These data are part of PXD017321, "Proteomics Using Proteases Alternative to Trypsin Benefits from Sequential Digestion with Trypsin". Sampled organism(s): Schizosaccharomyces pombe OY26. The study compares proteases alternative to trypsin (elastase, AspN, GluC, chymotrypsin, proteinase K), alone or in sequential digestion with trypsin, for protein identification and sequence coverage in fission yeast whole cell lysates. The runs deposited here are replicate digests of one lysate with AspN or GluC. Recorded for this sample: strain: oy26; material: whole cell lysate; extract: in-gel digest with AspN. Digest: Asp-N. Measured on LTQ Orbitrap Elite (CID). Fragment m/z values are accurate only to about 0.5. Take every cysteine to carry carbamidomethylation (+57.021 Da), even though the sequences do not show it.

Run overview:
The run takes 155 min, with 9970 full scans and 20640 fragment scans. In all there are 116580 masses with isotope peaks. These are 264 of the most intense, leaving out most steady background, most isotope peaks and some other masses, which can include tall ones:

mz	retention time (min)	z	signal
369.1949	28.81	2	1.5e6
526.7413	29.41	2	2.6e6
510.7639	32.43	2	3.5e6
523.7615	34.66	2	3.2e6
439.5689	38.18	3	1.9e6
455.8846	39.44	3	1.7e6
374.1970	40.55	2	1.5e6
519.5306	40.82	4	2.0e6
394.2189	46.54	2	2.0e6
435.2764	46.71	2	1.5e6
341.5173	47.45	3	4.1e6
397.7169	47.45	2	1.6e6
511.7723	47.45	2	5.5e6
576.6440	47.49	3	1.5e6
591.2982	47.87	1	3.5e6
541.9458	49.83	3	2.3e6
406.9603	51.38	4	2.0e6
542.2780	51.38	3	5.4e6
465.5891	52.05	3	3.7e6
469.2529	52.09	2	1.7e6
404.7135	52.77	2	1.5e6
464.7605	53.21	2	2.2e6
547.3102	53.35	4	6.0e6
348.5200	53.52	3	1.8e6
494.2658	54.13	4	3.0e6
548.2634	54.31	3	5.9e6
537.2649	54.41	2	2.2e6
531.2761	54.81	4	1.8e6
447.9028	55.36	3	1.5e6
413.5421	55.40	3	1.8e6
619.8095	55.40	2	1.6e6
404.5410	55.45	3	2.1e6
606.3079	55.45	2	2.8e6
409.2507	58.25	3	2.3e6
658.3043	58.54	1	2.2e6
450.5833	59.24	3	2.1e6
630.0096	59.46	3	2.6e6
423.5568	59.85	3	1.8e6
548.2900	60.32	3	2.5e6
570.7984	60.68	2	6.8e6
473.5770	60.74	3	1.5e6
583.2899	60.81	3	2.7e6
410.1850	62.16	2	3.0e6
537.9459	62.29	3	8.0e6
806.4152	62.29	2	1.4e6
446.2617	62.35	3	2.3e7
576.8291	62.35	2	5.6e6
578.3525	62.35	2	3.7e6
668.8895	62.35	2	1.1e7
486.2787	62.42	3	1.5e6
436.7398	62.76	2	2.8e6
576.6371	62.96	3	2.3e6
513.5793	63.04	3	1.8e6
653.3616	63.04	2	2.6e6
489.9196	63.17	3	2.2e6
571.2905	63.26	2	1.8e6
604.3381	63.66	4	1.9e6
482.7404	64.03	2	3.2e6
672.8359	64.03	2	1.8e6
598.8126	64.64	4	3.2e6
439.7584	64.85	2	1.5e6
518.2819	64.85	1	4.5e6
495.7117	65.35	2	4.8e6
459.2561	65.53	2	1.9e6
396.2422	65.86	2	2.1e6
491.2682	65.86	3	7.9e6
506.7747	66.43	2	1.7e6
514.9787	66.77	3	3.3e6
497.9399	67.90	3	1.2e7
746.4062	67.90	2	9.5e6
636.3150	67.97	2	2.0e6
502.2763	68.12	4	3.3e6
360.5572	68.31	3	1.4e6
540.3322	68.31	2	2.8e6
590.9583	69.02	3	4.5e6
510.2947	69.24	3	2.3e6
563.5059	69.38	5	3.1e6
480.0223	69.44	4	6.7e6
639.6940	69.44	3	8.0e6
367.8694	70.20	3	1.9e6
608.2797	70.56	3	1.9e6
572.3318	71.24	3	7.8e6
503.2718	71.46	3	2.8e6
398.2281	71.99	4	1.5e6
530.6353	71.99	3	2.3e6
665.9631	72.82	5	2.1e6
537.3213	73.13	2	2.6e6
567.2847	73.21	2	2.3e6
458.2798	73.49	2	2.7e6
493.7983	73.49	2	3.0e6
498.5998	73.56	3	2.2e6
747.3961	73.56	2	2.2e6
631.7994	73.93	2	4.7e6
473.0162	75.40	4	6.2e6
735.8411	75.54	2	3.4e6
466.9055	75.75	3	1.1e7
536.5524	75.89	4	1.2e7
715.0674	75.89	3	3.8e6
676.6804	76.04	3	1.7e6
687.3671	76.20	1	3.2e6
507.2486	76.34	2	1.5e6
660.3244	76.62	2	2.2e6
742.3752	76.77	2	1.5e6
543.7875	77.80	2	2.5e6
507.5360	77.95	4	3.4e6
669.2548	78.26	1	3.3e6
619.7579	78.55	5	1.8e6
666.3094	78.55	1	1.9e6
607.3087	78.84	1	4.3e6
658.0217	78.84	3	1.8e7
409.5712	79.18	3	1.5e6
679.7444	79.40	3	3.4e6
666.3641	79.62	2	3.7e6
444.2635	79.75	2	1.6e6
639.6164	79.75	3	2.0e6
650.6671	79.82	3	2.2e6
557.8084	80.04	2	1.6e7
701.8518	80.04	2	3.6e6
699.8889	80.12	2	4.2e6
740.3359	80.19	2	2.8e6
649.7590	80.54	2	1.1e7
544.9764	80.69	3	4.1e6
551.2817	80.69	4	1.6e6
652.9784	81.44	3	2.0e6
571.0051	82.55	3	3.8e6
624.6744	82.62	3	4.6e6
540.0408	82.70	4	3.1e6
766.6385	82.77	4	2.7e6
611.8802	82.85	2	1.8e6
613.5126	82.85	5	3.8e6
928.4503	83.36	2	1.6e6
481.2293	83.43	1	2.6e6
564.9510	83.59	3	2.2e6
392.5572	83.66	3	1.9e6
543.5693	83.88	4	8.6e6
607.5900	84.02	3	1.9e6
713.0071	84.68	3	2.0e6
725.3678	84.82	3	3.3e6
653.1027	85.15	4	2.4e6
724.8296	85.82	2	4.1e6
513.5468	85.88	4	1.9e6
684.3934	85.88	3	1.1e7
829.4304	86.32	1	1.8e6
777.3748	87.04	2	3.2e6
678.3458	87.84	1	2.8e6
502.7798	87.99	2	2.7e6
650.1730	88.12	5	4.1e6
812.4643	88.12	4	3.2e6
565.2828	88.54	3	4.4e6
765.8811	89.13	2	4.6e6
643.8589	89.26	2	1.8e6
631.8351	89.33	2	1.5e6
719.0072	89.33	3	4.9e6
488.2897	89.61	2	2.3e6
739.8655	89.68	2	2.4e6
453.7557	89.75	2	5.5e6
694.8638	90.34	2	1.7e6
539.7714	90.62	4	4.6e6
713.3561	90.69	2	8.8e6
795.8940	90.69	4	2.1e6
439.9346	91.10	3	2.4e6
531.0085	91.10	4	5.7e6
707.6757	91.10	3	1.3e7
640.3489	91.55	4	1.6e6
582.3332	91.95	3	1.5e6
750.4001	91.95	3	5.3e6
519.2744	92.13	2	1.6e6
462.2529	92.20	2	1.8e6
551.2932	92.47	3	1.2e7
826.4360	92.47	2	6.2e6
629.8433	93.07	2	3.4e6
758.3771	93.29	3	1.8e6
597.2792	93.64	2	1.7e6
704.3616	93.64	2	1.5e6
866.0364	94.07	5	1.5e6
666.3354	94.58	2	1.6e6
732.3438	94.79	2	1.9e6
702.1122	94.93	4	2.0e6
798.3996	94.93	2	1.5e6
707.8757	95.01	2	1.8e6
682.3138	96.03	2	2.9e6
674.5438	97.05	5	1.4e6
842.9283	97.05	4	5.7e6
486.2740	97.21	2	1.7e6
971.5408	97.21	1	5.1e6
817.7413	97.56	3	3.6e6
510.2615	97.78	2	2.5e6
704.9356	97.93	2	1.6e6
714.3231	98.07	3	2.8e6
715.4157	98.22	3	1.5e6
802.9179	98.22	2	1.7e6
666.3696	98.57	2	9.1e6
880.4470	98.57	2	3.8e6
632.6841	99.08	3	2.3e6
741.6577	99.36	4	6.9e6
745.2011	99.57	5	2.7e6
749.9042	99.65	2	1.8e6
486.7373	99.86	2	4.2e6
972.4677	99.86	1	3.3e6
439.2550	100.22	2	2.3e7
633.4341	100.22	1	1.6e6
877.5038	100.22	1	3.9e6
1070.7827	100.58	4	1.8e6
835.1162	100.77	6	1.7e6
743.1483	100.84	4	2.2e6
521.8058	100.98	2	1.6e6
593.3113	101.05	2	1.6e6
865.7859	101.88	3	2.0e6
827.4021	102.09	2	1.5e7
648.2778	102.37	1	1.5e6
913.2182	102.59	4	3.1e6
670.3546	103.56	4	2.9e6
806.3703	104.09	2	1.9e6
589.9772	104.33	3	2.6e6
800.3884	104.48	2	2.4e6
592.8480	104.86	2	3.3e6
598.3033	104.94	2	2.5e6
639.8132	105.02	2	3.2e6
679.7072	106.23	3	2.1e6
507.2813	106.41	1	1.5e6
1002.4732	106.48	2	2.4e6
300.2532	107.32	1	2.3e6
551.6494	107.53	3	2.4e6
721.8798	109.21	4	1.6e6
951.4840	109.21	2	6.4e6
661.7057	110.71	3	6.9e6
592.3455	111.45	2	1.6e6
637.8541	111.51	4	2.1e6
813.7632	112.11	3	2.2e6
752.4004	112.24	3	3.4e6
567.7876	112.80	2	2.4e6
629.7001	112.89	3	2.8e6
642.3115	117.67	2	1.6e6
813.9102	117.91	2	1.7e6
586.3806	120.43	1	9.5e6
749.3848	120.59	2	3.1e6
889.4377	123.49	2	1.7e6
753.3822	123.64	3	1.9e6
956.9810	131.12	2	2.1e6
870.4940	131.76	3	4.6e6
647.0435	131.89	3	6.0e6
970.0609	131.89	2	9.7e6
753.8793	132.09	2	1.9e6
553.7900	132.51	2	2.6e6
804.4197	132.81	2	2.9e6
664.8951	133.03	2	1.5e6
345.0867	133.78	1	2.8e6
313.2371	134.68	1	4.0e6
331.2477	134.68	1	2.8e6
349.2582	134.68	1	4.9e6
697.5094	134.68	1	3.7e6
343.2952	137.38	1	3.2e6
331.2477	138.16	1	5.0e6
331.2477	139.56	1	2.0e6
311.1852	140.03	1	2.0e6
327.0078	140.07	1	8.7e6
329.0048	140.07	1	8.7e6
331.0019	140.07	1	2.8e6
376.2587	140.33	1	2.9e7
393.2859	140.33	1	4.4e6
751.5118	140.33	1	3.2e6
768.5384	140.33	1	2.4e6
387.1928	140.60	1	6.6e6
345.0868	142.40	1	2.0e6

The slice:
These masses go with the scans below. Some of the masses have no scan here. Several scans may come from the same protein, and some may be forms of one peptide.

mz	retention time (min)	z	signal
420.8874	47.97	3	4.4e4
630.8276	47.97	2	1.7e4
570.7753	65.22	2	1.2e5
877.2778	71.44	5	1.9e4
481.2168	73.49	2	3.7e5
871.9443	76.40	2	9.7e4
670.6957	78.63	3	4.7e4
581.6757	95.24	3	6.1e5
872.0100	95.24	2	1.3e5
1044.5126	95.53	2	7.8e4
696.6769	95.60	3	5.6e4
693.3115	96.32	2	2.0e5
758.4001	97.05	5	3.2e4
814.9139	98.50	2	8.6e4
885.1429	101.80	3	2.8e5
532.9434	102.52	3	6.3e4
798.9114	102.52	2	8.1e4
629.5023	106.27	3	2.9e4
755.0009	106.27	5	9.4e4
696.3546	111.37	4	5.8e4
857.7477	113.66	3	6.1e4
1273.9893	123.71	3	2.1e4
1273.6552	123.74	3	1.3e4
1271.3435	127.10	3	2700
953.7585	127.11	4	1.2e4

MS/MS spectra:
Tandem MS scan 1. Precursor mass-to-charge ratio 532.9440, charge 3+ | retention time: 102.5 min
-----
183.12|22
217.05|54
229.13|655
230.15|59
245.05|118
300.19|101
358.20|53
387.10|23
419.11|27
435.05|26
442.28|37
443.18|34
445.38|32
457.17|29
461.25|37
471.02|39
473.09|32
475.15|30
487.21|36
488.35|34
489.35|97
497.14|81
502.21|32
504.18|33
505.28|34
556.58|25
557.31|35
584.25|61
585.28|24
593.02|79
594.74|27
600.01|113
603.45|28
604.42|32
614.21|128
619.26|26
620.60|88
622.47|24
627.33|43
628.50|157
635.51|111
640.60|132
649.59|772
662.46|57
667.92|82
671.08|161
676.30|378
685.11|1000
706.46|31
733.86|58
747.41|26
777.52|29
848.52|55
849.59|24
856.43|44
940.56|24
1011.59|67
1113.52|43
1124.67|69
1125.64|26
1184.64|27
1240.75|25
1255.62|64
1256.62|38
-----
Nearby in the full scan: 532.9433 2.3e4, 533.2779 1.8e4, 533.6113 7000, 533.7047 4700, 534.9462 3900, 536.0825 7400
Plausible peptides:
  DELYTYAKEIAAPI - high, 99%
Matched peaks: y2 229.13 | y3 300.19 | y11 2+ 620.60 | b2 245.05 | b3 358.20 | b7 856.43 | b9 1113.52 | b9 2+ 557.31 | b10 2+ 614.21 | b11 2+ 649.59 | b12 2+ 685.11 | y12-H2O 2+ 667.92 | b11-H2O 2+ 640.60 | a2 217.05

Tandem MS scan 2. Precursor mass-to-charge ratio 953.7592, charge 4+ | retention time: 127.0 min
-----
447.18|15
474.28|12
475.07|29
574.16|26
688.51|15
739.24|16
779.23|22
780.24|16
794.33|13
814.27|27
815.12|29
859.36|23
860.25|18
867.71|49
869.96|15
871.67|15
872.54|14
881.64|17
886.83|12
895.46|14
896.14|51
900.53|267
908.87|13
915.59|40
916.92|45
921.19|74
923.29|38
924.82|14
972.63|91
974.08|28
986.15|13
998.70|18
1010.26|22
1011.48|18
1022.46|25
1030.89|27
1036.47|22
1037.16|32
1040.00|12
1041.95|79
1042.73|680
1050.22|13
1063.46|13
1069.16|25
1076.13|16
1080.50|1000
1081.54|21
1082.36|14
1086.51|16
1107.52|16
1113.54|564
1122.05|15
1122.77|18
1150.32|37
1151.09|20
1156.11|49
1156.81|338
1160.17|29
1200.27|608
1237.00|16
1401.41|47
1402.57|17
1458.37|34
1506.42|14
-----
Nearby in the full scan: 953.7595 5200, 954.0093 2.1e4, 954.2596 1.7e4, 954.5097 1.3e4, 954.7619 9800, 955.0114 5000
Plausible peptides:
  DVMEVNPLLGNEEEAKTTVDLARSIVRTSLGQTLL - high, 99%
Matched peaks: y25 3+ 915.59 | y26 2+ 1401.41 | y29 3+ 1042.73 | y30 3+ 1080.50 | y33 3+ 1200.27 | b4 475.07 | b5 574.16 | y31 3+ or b31 3+ 1113.54

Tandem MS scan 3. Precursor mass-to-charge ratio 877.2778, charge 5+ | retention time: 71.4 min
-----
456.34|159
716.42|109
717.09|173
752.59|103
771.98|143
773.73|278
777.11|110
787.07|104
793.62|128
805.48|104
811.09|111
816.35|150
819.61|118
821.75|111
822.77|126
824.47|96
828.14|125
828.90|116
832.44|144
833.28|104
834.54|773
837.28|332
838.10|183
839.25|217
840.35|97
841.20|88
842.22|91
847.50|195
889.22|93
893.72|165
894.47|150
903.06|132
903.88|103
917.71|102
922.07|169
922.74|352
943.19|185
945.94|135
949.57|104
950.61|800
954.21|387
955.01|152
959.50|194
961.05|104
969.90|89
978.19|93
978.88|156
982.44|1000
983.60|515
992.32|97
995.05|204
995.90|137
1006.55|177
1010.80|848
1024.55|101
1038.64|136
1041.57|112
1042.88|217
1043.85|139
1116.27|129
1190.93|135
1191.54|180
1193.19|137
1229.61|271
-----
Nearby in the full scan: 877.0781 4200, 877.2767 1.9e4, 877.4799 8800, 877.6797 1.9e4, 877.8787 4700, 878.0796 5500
Plausible peptides:
  DVKLIQNPEFKSRPSKEGPNQALMKNPLYVSNVTRQVR selected as M+1 - fairly high, 90%
Matched peaks: y8 959.50 | y19 2+ 1116.27 | y21 2+ 1193.19 | b4 456.34 | y9-NH3 1041.57 | y26 3+ or y17 2+ 995.05

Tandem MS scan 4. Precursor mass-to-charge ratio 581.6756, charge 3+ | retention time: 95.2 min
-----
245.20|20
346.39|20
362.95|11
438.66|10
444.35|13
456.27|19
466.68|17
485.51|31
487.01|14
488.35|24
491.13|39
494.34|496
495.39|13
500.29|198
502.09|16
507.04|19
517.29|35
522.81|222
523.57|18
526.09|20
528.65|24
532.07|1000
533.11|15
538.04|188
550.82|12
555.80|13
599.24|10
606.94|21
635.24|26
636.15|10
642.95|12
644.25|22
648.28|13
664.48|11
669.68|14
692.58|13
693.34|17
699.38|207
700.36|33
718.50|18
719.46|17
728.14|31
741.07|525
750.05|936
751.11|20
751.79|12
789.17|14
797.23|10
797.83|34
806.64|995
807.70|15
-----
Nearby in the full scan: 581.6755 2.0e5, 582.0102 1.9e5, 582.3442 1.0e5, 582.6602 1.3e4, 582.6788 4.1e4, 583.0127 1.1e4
Plausible peptides:
  DLARSIVRTSLGQTLL - high, 99%
Matched peaks: y3 346.39 | b11 2+ 606.94 | b13 2+ 699.38 | b14 2+ 750.05 | b15 2+ 806.64 | b14-H2O 2+ 741.07 | b14 3+ or y14-NH3 3+ 500.29 | b15 3+ or y15-NH3 3+ 538.04

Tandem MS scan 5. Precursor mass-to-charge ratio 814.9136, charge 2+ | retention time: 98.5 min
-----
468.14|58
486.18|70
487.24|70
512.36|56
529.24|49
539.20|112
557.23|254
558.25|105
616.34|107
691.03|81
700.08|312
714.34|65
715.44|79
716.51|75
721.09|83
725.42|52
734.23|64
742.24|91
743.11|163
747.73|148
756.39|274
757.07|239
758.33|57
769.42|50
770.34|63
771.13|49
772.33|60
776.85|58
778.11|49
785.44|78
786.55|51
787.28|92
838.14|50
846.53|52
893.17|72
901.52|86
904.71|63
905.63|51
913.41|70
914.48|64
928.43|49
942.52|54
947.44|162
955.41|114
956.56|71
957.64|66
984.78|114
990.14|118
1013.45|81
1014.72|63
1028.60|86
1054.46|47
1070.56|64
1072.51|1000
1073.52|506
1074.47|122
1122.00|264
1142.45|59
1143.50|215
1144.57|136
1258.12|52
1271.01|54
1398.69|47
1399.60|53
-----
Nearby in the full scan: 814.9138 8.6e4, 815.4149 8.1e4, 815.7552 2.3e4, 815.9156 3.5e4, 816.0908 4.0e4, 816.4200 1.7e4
Plausible peptides:
  DGAELAPEMVEKAGLV - high, 99%
Matched peaks: y6 616.34 | y7 715.44 | y8 846.53 | y10 1072.51 | y11 1143.50 | b5 486.18 | b6 557.23 | b10 1013.45 | b11 1142.45 | b14 1398.69 | b14 2+ 700.08 | b15 2+ 756.39 | y10-H2O 1054.46 | b5-H2O 468.14 | b6-H2O 539.20 | a6 529.24 | b6 iso1 558.25 | y10 iso1 1073.52 | y11 iso1 1144.57

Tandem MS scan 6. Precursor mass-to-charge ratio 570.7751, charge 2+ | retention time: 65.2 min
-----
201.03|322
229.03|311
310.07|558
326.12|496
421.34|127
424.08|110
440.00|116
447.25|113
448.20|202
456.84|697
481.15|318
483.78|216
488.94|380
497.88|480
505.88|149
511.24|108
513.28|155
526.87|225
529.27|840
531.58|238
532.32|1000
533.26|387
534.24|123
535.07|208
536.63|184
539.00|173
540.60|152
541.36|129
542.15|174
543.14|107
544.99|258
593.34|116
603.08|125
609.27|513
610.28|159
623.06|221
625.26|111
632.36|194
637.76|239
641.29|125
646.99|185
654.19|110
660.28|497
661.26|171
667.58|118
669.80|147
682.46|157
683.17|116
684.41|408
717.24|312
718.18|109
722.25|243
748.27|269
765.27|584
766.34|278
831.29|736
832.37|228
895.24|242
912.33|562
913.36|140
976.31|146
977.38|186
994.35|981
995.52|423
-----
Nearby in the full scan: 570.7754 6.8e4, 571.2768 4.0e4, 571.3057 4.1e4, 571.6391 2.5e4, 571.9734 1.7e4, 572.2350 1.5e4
Plausible peptides:
  DLFRQGNYQ - high, 99%
Matched peaks: y2 310.07 | y3 424.08 | y4 481.15 | y5 609.27 | y6 765.27 | y7 912.33 | y7 2+ 456.84 | y8 2+ 513.28 | b2 229.03 | b4 532.32 | b5 660.28 | b6 717.24 | b7 831.29 | b8 994.35 | b8 2+ 497.88 | y6-NH3 748.27 | b8-H2O 976.31 | b8-NH3 977.38 | a2 201.03 | b4 iso1 533.26 | y5 iso1 610.28 | b5 iso1 661.26 | b6 iso1 718.18 | y6 iso1 766.34 | b7 iso1 832.37 | y7 iso1 913.36 | b8 iso1 995.52

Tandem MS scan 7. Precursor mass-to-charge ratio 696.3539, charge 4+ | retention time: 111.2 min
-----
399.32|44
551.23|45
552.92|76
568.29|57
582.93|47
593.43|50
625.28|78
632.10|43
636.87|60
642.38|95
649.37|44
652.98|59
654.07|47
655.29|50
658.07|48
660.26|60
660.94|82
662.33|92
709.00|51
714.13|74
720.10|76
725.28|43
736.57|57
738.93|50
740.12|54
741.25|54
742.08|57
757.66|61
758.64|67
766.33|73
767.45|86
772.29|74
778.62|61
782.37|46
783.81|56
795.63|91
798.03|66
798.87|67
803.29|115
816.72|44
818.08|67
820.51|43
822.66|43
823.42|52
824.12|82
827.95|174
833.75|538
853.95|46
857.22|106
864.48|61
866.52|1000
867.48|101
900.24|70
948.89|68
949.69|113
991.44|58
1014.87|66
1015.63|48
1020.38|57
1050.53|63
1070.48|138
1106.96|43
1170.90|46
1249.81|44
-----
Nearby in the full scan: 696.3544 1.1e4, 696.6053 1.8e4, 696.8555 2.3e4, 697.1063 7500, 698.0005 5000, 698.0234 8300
Plausible peptides:
  DVVNAEQARIAEAAGACAVMALERVPA - medium, 65%
Matched peaks: y24 3+ 824.12 | y25 3+ 857.22 | b25 3+ 866.52

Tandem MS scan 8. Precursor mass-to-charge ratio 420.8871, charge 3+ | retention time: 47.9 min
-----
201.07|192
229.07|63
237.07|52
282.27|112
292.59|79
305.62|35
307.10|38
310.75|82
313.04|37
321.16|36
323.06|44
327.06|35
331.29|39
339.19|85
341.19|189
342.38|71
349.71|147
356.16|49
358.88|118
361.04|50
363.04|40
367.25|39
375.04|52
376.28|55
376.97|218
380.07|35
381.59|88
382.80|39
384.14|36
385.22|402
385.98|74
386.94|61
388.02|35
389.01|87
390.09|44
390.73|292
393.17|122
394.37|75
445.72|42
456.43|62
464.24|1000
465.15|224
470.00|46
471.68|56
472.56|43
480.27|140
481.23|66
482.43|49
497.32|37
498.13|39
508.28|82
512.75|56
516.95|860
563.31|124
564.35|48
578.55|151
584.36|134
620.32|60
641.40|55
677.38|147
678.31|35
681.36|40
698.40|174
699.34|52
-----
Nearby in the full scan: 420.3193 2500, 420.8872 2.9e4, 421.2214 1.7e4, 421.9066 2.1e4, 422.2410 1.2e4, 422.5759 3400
Plausible peptides:
  DIRAQGGVARMS - high, 99%
Matched peaks: y2 237.07 | y3 393.17 | y4 464.24 | y5 563.31 | y5 2+ 282.27 | y6 620.32 | y6 2+ 310.75 | y7 677.38 | y7 2+ 339.19 | y10 2+ 516.95 | b2 229.07 | b3 385.22 | b5 584.36 | b6 641.40 | b6 2+ 321.16 | b7 698.40 | b7 2+ 349.71 | b11 2+ 578.55 | b3-H2O 367.25 | a2 201.07 | y4 iso1 465.15 | y7 iso1 678.31 | b7 iso1 699.34

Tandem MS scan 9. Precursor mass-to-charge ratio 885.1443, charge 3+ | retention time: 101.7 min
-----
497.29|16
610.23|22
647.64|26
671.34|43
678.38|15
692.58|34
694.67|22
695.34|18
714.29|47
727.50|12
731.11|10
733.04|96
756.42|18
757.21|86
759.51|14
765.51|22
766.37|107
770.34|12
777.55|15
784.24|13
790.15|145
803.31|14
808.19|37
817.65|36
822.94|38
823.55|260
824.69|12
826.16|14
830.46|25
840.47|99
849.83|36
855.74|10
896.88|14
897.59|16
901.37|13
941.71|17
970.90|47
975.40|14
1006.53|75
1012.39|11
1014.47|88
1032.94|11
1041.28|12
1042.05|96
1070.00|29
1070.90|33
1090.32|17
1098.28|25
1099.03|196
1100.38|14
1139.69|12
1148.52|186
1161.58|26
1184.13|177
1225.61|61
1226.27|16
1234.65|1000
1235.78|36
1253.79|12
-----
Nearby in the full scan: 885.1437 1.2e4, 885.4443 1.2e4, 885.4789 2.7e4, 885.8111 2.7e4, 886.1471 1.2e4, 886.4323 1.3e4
Plausible peptides:
  DLVKECAQLGRLPVVNFAAGGVATPA - high, 99%
Matched peaks: y9 714.29 | b19 2+ 1042.05 | b20 2+ 1070.00 | b21 2+ 1099.03 | b21 3+ 733.04 | b22 2+ 1148.52 | b23 2+ 1184.13 | b24 2+ 1234.65 | b24 3+ 823.55 | y17-H2O 2+ or b14 2+ 790.15

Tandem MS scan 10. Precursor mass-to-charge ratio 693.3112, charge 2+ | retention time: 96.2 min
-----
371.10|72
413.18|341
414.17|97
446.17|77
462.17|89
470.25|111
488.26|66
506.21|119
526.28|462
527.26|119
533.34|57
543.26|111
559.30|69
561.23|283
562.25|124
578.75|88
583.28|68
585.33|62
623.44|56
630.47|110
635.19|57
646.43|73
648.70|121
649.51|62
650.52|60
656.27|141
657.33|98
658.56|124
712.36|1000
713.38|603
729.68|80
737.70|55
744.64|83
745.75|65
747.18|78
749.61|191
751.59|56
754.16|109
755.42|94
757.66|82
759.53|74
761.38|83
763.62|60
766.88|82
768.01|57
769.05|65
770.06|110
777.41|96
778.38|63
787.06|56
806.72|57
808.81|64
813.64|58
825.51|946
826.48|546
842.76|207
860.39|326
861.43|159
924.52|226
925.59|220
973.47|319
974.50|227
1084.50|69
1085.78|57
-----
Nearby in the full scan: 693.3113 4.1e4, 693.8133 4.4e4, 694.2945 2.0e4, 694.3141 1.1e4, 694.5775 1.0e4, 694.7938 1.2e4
Plausible peptides:
  DDACVLWIDAHA - high, 99%
Matched peaks: y4 413.18 | y5 526.28 | y6 712.36 | y7 825.51 | y8 924.52 | y9 1084.50 | b4 462.17 | b5 561.23 | b7 860.39 | b8 973.47 | b5-H2O 543.26 | b6-H2O 656.27 | a5 533.34 | y4 iso1 414.17 | y5 iso1 527.26 | b5 iso1 562.25 | y6 iso1 713.38 | y7 iso1 826.48 | b7 iso1 861.43 | b8 iso1 974.50

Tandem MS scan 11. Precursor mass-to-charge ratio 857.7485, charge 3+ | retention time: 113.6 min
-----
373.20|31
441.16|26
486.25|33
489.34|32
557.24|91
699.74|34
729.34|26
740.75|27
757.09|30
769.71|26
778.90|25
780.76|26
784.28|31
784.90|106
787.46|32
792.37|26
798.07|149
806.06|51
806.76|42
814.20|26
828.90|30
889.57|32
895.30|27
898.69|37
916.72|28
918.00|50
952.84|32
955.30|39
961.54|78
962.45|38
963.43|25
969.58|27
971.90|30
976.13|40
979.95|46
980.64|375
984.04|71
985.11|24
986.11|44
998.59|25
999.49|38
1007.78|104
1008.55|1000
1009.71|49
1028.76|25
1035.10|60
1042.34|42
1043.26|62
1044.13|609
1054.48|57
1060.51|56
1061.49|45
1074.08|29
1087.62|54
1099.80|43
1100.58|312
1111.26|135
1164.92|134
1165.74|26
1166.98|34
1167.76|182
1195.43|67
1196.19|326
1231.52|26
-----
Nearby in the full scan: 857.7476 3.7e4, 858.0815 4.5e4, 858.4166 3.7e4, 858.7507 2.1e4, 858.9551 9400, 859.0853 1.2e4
Plausible peptides:
  DGAELAPEMVEKAGLVDDLEHLGY - fairly high, 90%
Matched peaks: y4 489.34 | y8 961.54 | y9 1060.51 | y18 2+ 1007.78 | y21 2+ 1164.92 | b4 373.20 | b5 486.25 | b6 557.24 | b16 2+ 806.06 | y8 iso1 962.45 | y9 iso1 1061.49

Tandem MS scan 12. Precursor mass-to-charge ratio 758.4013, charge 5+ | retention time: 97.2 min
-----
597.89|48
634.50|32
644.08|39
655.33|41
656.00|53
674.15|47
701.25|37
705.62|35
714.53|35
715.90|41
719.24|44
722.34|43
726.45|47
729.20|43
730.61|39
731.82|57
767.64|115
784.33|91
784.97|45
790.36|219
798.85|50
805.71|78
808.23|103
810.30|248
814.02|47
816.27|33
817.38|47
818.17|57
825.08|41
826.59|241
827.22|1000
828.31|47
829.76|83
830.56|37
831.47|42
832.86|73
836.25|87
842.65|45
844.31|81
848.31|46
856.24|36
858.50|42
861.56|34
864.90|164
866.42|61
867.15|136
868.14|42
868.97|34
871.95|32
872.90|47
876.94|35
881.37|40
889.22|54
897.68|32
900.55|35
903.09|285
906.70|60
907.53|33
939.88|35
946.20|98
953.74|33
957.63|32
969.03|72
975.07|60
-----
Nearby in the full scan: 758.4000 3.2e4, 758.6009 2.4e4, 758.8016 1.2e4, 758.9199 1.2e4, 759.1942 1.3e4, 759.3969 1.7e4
Plausible peptides:
  DPKILAEVSENLGAAM(+15.99)VGRSVSSLEEKEKLATRGW selected as M+1 - fairly high, 90%
Matched peaks: y7 831.47 | y15 2+ 867.15 | y21 3+ 784.33 | y23 3+ 827.22 | b8 866.42

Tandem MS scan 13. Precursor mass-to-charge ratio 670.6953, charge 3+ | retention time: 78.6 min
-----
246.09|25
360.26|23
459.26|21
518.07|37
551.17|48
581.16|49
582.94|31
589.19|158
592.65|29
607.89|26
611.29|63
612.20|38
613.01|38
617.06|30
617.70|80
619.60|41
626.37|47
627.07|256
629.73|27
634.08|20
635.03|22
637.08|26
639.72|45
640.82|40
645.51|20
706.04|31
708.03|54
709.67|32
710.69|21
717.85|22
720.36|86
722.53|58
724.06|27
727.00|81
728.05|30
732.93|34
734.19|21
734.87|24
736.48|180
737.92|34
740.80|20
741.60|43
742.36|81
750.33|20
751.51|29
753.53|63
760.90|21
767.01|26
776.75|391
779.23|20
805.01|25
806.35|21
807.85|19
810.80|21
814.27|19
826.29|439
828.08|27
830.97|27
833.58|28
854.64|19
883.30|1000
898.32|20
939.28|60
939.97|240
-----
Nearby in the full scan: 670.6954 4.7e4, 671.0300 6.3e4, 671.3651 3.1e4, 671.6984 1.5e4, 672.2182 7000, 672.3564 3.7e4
Plausible peptides:
  DAVQRELEQQRVVVNIGG - fairly high, 90%
Matched peaks: y3 246.09 | y4 360.26 | y5 459.26 | b12 2+ 727.00 | b13 2+ 776.75 | b14 2+ 826.29 | b15 2+ 883.30 | b15 3+ 589.19 | b16 2+ 939.97 | b16 3+ or y17-NH3 3+ 627.07

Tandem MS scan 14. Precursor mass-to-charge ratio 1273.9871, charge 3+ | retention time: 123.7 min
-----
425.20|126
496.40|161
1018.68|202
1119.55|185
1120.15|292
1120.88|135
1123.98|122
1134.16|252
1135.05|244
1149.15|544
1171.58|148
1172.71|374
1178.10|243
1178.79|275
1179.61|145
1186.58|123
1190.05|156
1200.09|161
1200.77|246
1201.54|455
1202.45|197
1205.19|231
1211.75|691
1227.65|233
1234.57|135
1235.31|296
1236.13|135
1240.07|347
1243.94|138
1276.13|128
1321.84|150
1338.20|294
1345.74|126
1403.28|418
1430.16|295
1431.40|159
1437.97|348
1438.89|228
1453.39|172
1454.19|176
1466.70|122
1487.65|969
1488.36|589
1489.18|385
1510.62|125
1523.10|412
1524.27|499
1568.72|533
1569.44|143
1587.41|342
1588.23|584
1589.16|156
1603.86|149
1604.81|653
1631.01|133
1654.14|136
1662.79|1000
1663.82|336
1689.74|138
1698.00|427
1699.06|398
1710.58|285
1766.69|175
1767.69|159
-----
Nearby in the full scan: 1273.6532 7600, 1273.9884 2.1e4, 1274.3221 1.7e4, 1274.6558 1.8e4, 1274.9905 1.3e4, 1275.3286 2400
Plausible peptides:
  DPIVAPATGTRVPGGLTFREAMYICEAVAESGTLVAV selected as M+1 - fairly high, 90%
Matched peaks: y23 2+ 1243.94 | y32 2+ 1662.79 | y33 2+ 1698.00 | b4 425.20 | b5 496.40 | b12 1178.79 | b17 1603.86 | b20 2+ 1018.68 | b22 2+ 1119.55 | b23 2+ 1201.54 | b27 2+ 1437.97 | b28 2+ 1487.65 | b29 2+ 1523.10 | b30 2+ 1587.41 | b31 2+ 1631.01 | b34 2+ 1766.69 | b34 3+ 1178.10 | y30-H2O 2+ 1569.44 | b12 iso1 1179.61

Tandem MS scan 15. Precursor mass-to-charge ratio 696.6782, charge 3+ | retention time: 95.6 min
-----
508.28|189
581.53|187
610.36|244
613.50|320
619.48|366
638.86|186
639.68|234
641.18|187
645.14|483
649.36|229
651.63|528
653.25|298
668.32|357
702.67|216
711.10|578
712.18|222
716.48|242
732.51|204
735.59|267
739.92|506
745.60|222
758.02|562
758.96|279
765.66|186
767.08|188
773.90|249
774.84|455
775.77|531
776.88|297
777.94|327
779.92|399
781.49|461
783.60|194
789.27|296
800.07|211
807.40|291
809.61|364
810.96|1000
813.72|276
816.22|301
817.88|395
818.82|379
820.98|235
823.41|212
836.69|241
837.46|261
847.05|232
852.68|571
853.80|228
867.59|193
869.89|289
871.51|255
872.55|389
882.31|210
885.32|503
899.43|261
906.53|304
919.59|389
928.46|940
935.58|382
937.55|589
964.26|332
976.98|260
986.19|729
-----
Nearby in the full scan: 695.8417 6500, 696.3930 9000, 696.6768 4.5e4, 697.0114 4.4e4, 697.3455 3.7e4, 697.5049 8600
Plausible peptides:
  DVMEVNPLLGNEEEAKTTV - fairly high, 90%
Matched peaks: y8 906.53 | y14 2+ 758.02 | y15 2+ 807.40 | y17 2+ 937.55 | b15 2+ 820.98 | b16 2+ 885.32 | b17 2+ 935.58 | b18 2+ 986.19

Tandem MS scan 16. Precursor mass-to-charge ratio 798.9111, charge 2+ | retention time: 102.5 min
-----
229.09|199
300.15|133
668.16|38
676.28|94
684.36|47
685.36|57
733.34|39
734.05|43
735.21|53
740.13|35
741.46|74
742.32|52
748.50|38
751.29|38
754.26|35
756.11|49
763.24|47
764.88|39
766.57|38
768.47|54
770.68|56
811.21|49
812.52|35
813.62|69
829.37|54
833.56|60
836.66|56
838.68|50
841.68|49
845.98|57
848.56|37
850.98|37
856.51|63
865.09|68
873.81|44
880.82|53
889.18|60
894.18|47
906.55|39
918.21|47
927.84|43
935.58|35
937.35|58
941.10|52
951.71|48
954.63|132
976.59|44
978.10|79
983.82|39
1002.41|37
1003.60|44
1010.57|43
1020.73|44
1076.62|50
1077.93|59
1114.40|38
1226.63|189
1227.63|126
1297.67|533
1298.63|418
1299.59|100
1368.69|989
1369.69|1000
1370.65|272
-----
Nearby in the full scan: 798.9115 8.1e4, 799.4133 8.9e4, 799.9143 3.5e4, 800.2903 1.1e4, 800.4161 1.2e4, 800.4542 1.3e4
Same neutral mass as scan 1, at another charge and at about the same time. The peaks in common include scan 1's b7, y2 and y3.
Plausible peptides:
  DELYTYAKEIAAPI - high, 99%
Matched peaks: y2 229.09 | y3 300.15 | y8 812.52 | y10 1076.62 | b7 856.51 | b10 1226.63 | b11 1297.67 | b12 1368.69 | b10 iso1 1227.63 | b11 iso1 1298.63 | b12 iso1 1369.69

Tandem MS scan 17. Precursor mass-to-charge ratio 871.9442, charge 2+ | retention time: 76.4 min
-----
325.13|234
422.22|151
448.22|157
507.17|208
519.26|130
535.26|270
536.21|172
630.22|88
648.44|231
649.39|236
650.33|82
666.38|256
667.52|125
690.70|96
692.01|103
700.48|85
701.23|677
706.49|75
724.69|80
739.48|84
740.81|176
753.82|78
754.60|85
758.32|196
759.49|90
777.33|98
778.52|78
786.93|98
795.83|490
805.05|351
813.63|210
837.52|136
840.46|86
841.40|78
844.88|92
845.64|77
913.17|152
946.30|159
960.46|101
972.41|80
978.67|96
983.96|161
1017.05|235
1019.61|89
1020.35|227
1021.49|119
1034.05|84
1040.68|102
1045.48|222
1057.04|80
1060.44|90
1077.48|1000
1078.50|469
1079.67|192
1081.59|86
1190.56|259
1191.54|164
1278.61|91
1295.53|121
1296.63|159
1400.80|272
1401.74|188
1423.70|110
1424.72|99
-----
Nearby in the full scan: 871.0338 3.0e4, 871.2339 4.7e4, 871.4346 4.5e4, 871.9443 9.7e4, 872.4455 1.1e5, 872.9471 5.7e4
Plausible peptides:
  EVNPLLGNEEEAKTTV - high, 99%
Matched peaks: y4 448.22 | y5 519.26 | y7 777.33 | y9 1020.35 | y10 1077.48 | y11 1190.56 | y13 1400.80 | y13 2+ 701.23 | b6 666.38 | b8 837.52 | b12 1295.53 | b13 1423.70 | y10-NH3 1060.44 | b3-H2O 325.13 | b4-H2O 422.22 | b5-H2O 535.26 | b6-NH3 649.39 | b7-NH3 706.49 | b12-NH3 1278.61 | b14-H2O 2+ 753.82 | y6 or b6-H2O 648.44 | b6-NH3 iso1 650.33 | b6 iso1 667.52 | y9 iso1 1021.49 | y10 iso1 1078.50 | y11 iso1 1191.54 | y13 iso1 1401.74 | b13 iso1 1424.72

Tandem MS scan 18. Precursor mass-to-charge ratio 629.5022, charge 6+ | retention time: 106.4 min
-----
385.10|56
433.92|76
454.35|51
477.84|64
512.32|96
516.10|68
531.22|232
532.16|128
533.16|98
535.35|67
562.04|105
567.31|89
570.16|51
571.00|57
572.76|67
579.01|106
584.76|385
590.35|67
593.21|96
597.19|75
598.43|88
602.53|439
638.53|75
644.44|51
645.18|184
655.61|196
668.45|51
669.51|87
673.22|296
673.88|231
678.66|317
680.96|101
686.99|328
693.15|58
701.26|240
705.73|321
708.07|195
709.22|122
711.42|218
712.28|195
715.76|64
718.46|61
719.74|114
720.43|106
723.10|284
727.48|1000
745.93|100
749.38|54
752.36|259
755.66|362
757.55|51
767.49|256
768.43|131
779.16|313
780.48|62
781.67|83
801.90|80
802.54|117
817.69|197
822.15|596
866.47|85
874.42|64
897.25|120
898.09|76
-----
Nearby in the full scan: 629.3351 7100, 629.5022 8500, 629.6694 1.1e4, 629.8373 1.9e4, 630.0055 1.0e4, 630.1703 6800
Plausible peptides:
  DPKILAEVSENLGAAMVGRSVSSLEEKEKLATRGW selected as M+1 - high, 98%
Matched peaks: y5 590.35 | y18 3+ 678.66 | y21 3+ 779.16 | b4 454.35 | b5 567.31 | b6 638.53 | b7 767.49 | b8 866.47 | b8 2+ 433.92 | b12 2+ 655.61 | b7 iso1 768.43

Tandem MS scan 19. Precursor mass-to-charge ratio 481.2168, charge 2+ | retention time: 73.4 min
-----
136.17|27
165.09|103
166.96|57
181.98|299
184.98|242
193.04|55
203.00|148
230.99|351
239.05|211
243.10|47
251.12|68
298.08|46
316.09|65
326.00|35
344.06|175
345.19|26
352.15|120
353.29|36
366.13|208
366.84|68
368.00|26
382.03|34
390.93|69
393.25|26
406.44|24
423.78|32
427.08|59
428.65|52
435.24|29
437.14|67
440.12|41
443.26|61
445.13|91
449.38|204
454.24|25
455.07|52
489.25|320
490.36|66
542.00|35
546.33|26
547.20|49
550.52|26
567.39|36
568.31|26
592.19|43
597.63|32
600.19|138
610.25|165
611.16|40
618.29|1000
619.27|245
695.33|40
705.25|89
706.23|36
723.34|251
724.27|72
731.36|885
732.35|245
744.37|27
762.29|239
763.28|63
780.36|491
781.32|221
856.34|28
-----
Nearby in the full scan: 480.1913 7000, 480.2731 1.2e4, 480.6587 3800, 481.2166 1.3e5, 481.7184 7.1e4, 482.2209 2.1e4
Plausible peptides:
  DDLEHLGY - high, 99%
Matched peaks: y1 181.98 | y2 239.05 | y3 352.15 | y4 489.25 | y5 618.29 | y6 731.36 | y6 2+ 366.13 | b2 230.99 | b3 344.06 | b5 610.25 | b6 723.34 | b7 780.36 | y1-NH3 165.09 | y5-H2O 600.19 | b4-H2O 455.07 | b5-H2O 592.19 | b6-H2O 705.25 | b7-H2O 762.29 | a2 203.00 | a3 316.09 | a6 695.33 | immonium Y 136.17 | y3 iso1 353.29 | y4 iso1 490.36 | b5 iso1 611.16 | y5 iso1 619.27 | b6-H2O iso1 706.23 | b6 iso1 724.27 | y6 iso1 732.35 | b7-H2O iso1 763.28 | b7 iso1 781.32

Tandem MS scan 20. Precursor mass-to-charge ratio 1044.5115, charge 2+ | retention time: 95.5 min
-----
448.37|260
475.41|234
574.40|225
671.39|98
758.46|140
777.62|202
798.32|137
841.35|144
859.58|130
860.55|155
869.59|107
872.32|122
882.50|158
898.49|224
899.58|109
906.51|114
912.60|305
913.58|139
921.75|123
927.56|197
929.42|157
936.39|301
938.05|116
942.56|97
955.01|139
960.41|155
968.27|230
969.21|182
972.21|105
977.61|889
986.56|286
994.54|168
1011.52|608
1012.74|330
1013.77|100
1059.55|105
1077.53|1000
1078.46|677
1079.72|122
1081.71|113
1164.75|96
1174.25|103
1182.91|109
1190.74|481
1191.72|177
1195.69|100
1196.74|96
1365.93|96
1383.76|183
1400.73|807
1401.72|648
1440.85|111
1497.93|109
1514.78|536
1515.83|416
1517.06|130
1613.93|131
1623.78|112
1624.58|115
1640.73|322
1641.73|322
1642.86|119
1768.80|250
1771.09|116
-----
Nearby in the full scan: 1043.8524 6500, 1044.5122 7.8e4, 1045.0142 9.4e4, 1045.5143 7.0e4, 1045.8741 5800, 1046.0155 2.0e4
Compared with scan 17, this peptide measures about 345.13 Da heavier. The peaks in common include scan 17's y4, y7, y10, y11 and y13. Shifted by that mass: scan 17's b6 to 1011.52 (b9 here), b12 to 1640.73 (b15 here), b13 to 1768.80 (b16 here).
Plausible peptides:
  DVMEVNPLLGNEEEAKTTV - high, 99%
Matched peaks: y4 448.37 | y7 777.62 | y8 906.51 | y10 1077.53 | y11 1190.74 | y13 1400.73 | y14 1514.78 | y15 1613.93 | y16 2+ 872.32 | b4 475.41 | b5 574.40 | b8 898.49 | b9 1011.52 | b13 1440.85 | b15 1640.73 | b16 1768.80 | y10-H2O 1059.55 | y13-NH3 1383.76 | b6-NH3 671.39 | b9-NH3 994.54 | b11-H2O 1164.75 | b15-NH3 1623.78 | b8 iso1 899.58 | y10 iso1 1078.46 | y11 iso1 1191.72 | y13 iso1 1401.72 | y14 iso1 1515.83 | b15-NH3 iso1 1624.58 | b15 iso1 1641.73

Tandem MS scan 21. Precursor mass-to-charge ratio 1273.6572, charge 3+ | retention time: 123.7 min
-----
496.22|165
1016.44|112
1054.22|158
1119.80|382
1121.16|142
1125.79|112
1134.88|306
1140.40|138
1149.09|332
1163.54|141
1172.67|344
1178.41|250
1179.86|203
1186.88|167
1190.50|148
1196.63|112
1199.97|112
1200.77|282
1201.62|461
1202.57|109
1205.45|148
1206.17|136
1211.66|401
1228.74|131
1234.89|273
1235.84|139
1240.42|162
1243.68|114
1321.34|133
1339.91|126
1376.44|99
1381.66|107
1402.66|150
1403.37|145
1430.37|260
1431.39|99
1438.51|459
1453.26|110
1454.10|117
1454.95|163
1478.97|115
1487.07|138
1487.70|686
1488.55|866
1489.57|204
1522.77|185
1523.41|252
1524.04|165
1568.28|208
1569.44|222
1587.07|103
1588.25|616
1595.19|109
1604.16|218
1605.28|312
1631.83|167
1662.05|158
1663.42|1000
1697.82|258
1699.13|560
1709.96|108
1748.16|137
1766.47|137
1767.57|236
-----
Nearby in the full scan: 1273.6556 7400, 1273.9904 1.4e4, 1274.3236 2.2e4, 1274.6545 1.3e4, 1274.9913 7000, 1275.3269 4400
Plausible peptides:
  DPIVAPATGTRVPGGLTFREAMYICEAVAESGTLVAV - fairly high, 90%
Matched peaks: y11 1016.44 | y25 2+ 1321.34 | y33 2+ 1697.82 | b5 496.22 | b21 2+ 1054.22 | b22 2+ 1119.80 | b26 2+ 1402.66 | b28 2+ 1487.70 | b29 2+ 1522.77 | b33 2+ 1709.96 | b33 3+ 1140.40 | b34 2+ 1766.47 | y30-H2O 2+ 1569.44

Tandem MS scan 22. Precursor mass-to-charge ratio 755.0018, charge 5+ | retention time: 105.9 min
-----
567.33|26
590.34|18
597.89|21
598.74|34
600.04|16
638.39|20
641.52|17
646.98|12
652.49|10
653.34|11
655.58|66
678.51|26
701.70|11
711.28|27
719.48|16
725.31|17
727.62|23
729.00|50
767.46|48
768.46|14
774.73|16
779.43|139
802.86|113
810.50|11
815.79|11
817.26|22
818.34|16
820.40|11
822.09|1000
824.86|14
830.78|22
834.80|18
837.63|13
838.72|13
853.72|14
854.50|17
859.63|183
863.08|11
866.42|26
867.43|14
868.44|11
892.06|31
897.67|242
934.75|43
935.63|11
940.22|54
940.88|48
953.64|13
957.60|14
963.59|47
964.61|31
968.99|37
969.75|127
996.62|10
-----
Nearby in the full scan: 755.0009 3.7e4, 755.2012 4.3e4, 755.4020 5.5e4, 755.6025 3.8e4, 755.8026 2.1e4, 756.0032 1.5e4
Plausible peptides:
  DPKILAEVSENLGAAMVGRSVSSLEEKEKLATRGW - fairly high, 90%
Matched peaks: y22 3+ 802.86 | b5 567.33 | b6 638.39 | b7 767.46 | b8 866.42 | b7 iso1 768.46 | b8 iso1 867.43

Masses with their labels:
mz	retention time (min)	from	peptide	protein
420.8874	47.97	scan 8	DIRAQGGVARMS	snz1
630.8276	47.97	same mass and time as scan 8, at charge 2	DIRAQGGVARMS	snz1
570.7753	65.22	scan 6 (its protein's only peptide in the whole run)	DLFRQGNYQ	SPBC543.02c (rests on one peptide)
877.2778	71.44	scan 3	DVKLIQNPEFKSRPSKEGPNQALMKNPLYVSNVTRQVR selected as M+1	aru1
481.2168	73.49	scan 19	DDLEHLGY	aru1
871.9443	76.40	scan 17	EVNPLLGNEEEAKTTV	aru1
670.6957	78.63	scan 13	DAVQRELEQQRVVVNIGG	aru1
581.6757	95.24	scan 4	DLARSIVRTSLGQTLL	aru1
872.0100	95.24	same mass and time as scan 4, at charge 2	DLARSIVRTSLGQTLL	aru1
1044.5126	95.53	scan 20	DVMEVNPLLGNEEEAKTTV	aru1
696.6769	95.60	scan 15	DVMEVNPLLGNEEEAKTTV	aru1
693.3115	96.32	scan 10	DDACVLWIDAHA	aru1 (or a close relative)
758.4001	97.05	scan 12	DPKILAEVSENLGAAM(+15.99)VGRSVSSLEEKEKLATRGW selected as M+1	snz1
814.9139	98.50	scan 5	DGAELAPEMVEKAGLV	aru1
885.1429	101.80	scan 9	DLVKECAQLGRLPVVNFAAGGVATPA	snz1
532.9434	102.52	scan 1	DELYTYAKEIAAPI	snz1
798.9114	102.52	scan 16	DELYTYAKEIAAPI	snz1
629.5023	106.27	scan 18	DPKILAEVSENLGAAMVGRSVSSLEEKEKLATRGW selected as M+1	snz1
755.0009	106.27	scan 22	DPKILAEVSENLGAAMVGRSVSSLEEKEKLATRGW	snz1
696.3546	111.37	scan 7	DVVNAEQARIAEAAGACAVMALERVPA (uncertain)	snz1, if the peptide is right
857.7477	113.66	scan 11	DGAELAPEMVEKAGLVDDLEHLGY	aru1
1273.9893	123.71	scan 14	DPIVAPATGTRVPGGLTFREAMYICEAVAESGTLVAV selected as M+1	aru1
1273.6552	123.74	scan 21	DPIVAPATGTRVPGGLTFREAMYICEAVAESGTLVAV	aru1
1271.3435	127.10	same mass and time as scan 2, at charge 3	DVMEVNPLLGNEEEAKTTVDLARSIVRTSLGQTLL	aru1
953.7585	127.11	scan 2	DVMEVNPLLGNEEEAKTTVDLARSIVRTSLGQTLL	aru1

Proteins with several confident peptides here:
- Scans 1, 8, 9, 12, 16, 18 and 22: 4 peptides of Probable pyridoxal 5'-phosphate synthase subunit PDX1 (snz1, O14027). These scans cover residues 53-64, 182-221 and 262-296 of its 296 residues. Scan 7 may belong here too.
- Scans 2, 3, 4, 5, 10, 11, 13, 14, 15, 17, 19, 20 and 21: 11 peptides of Arginase (aru1, Q10066). These scans cover residues 38-117, 134-145 and 252-323 of its 323 residues. 1 of the peptides could also come from a close relative.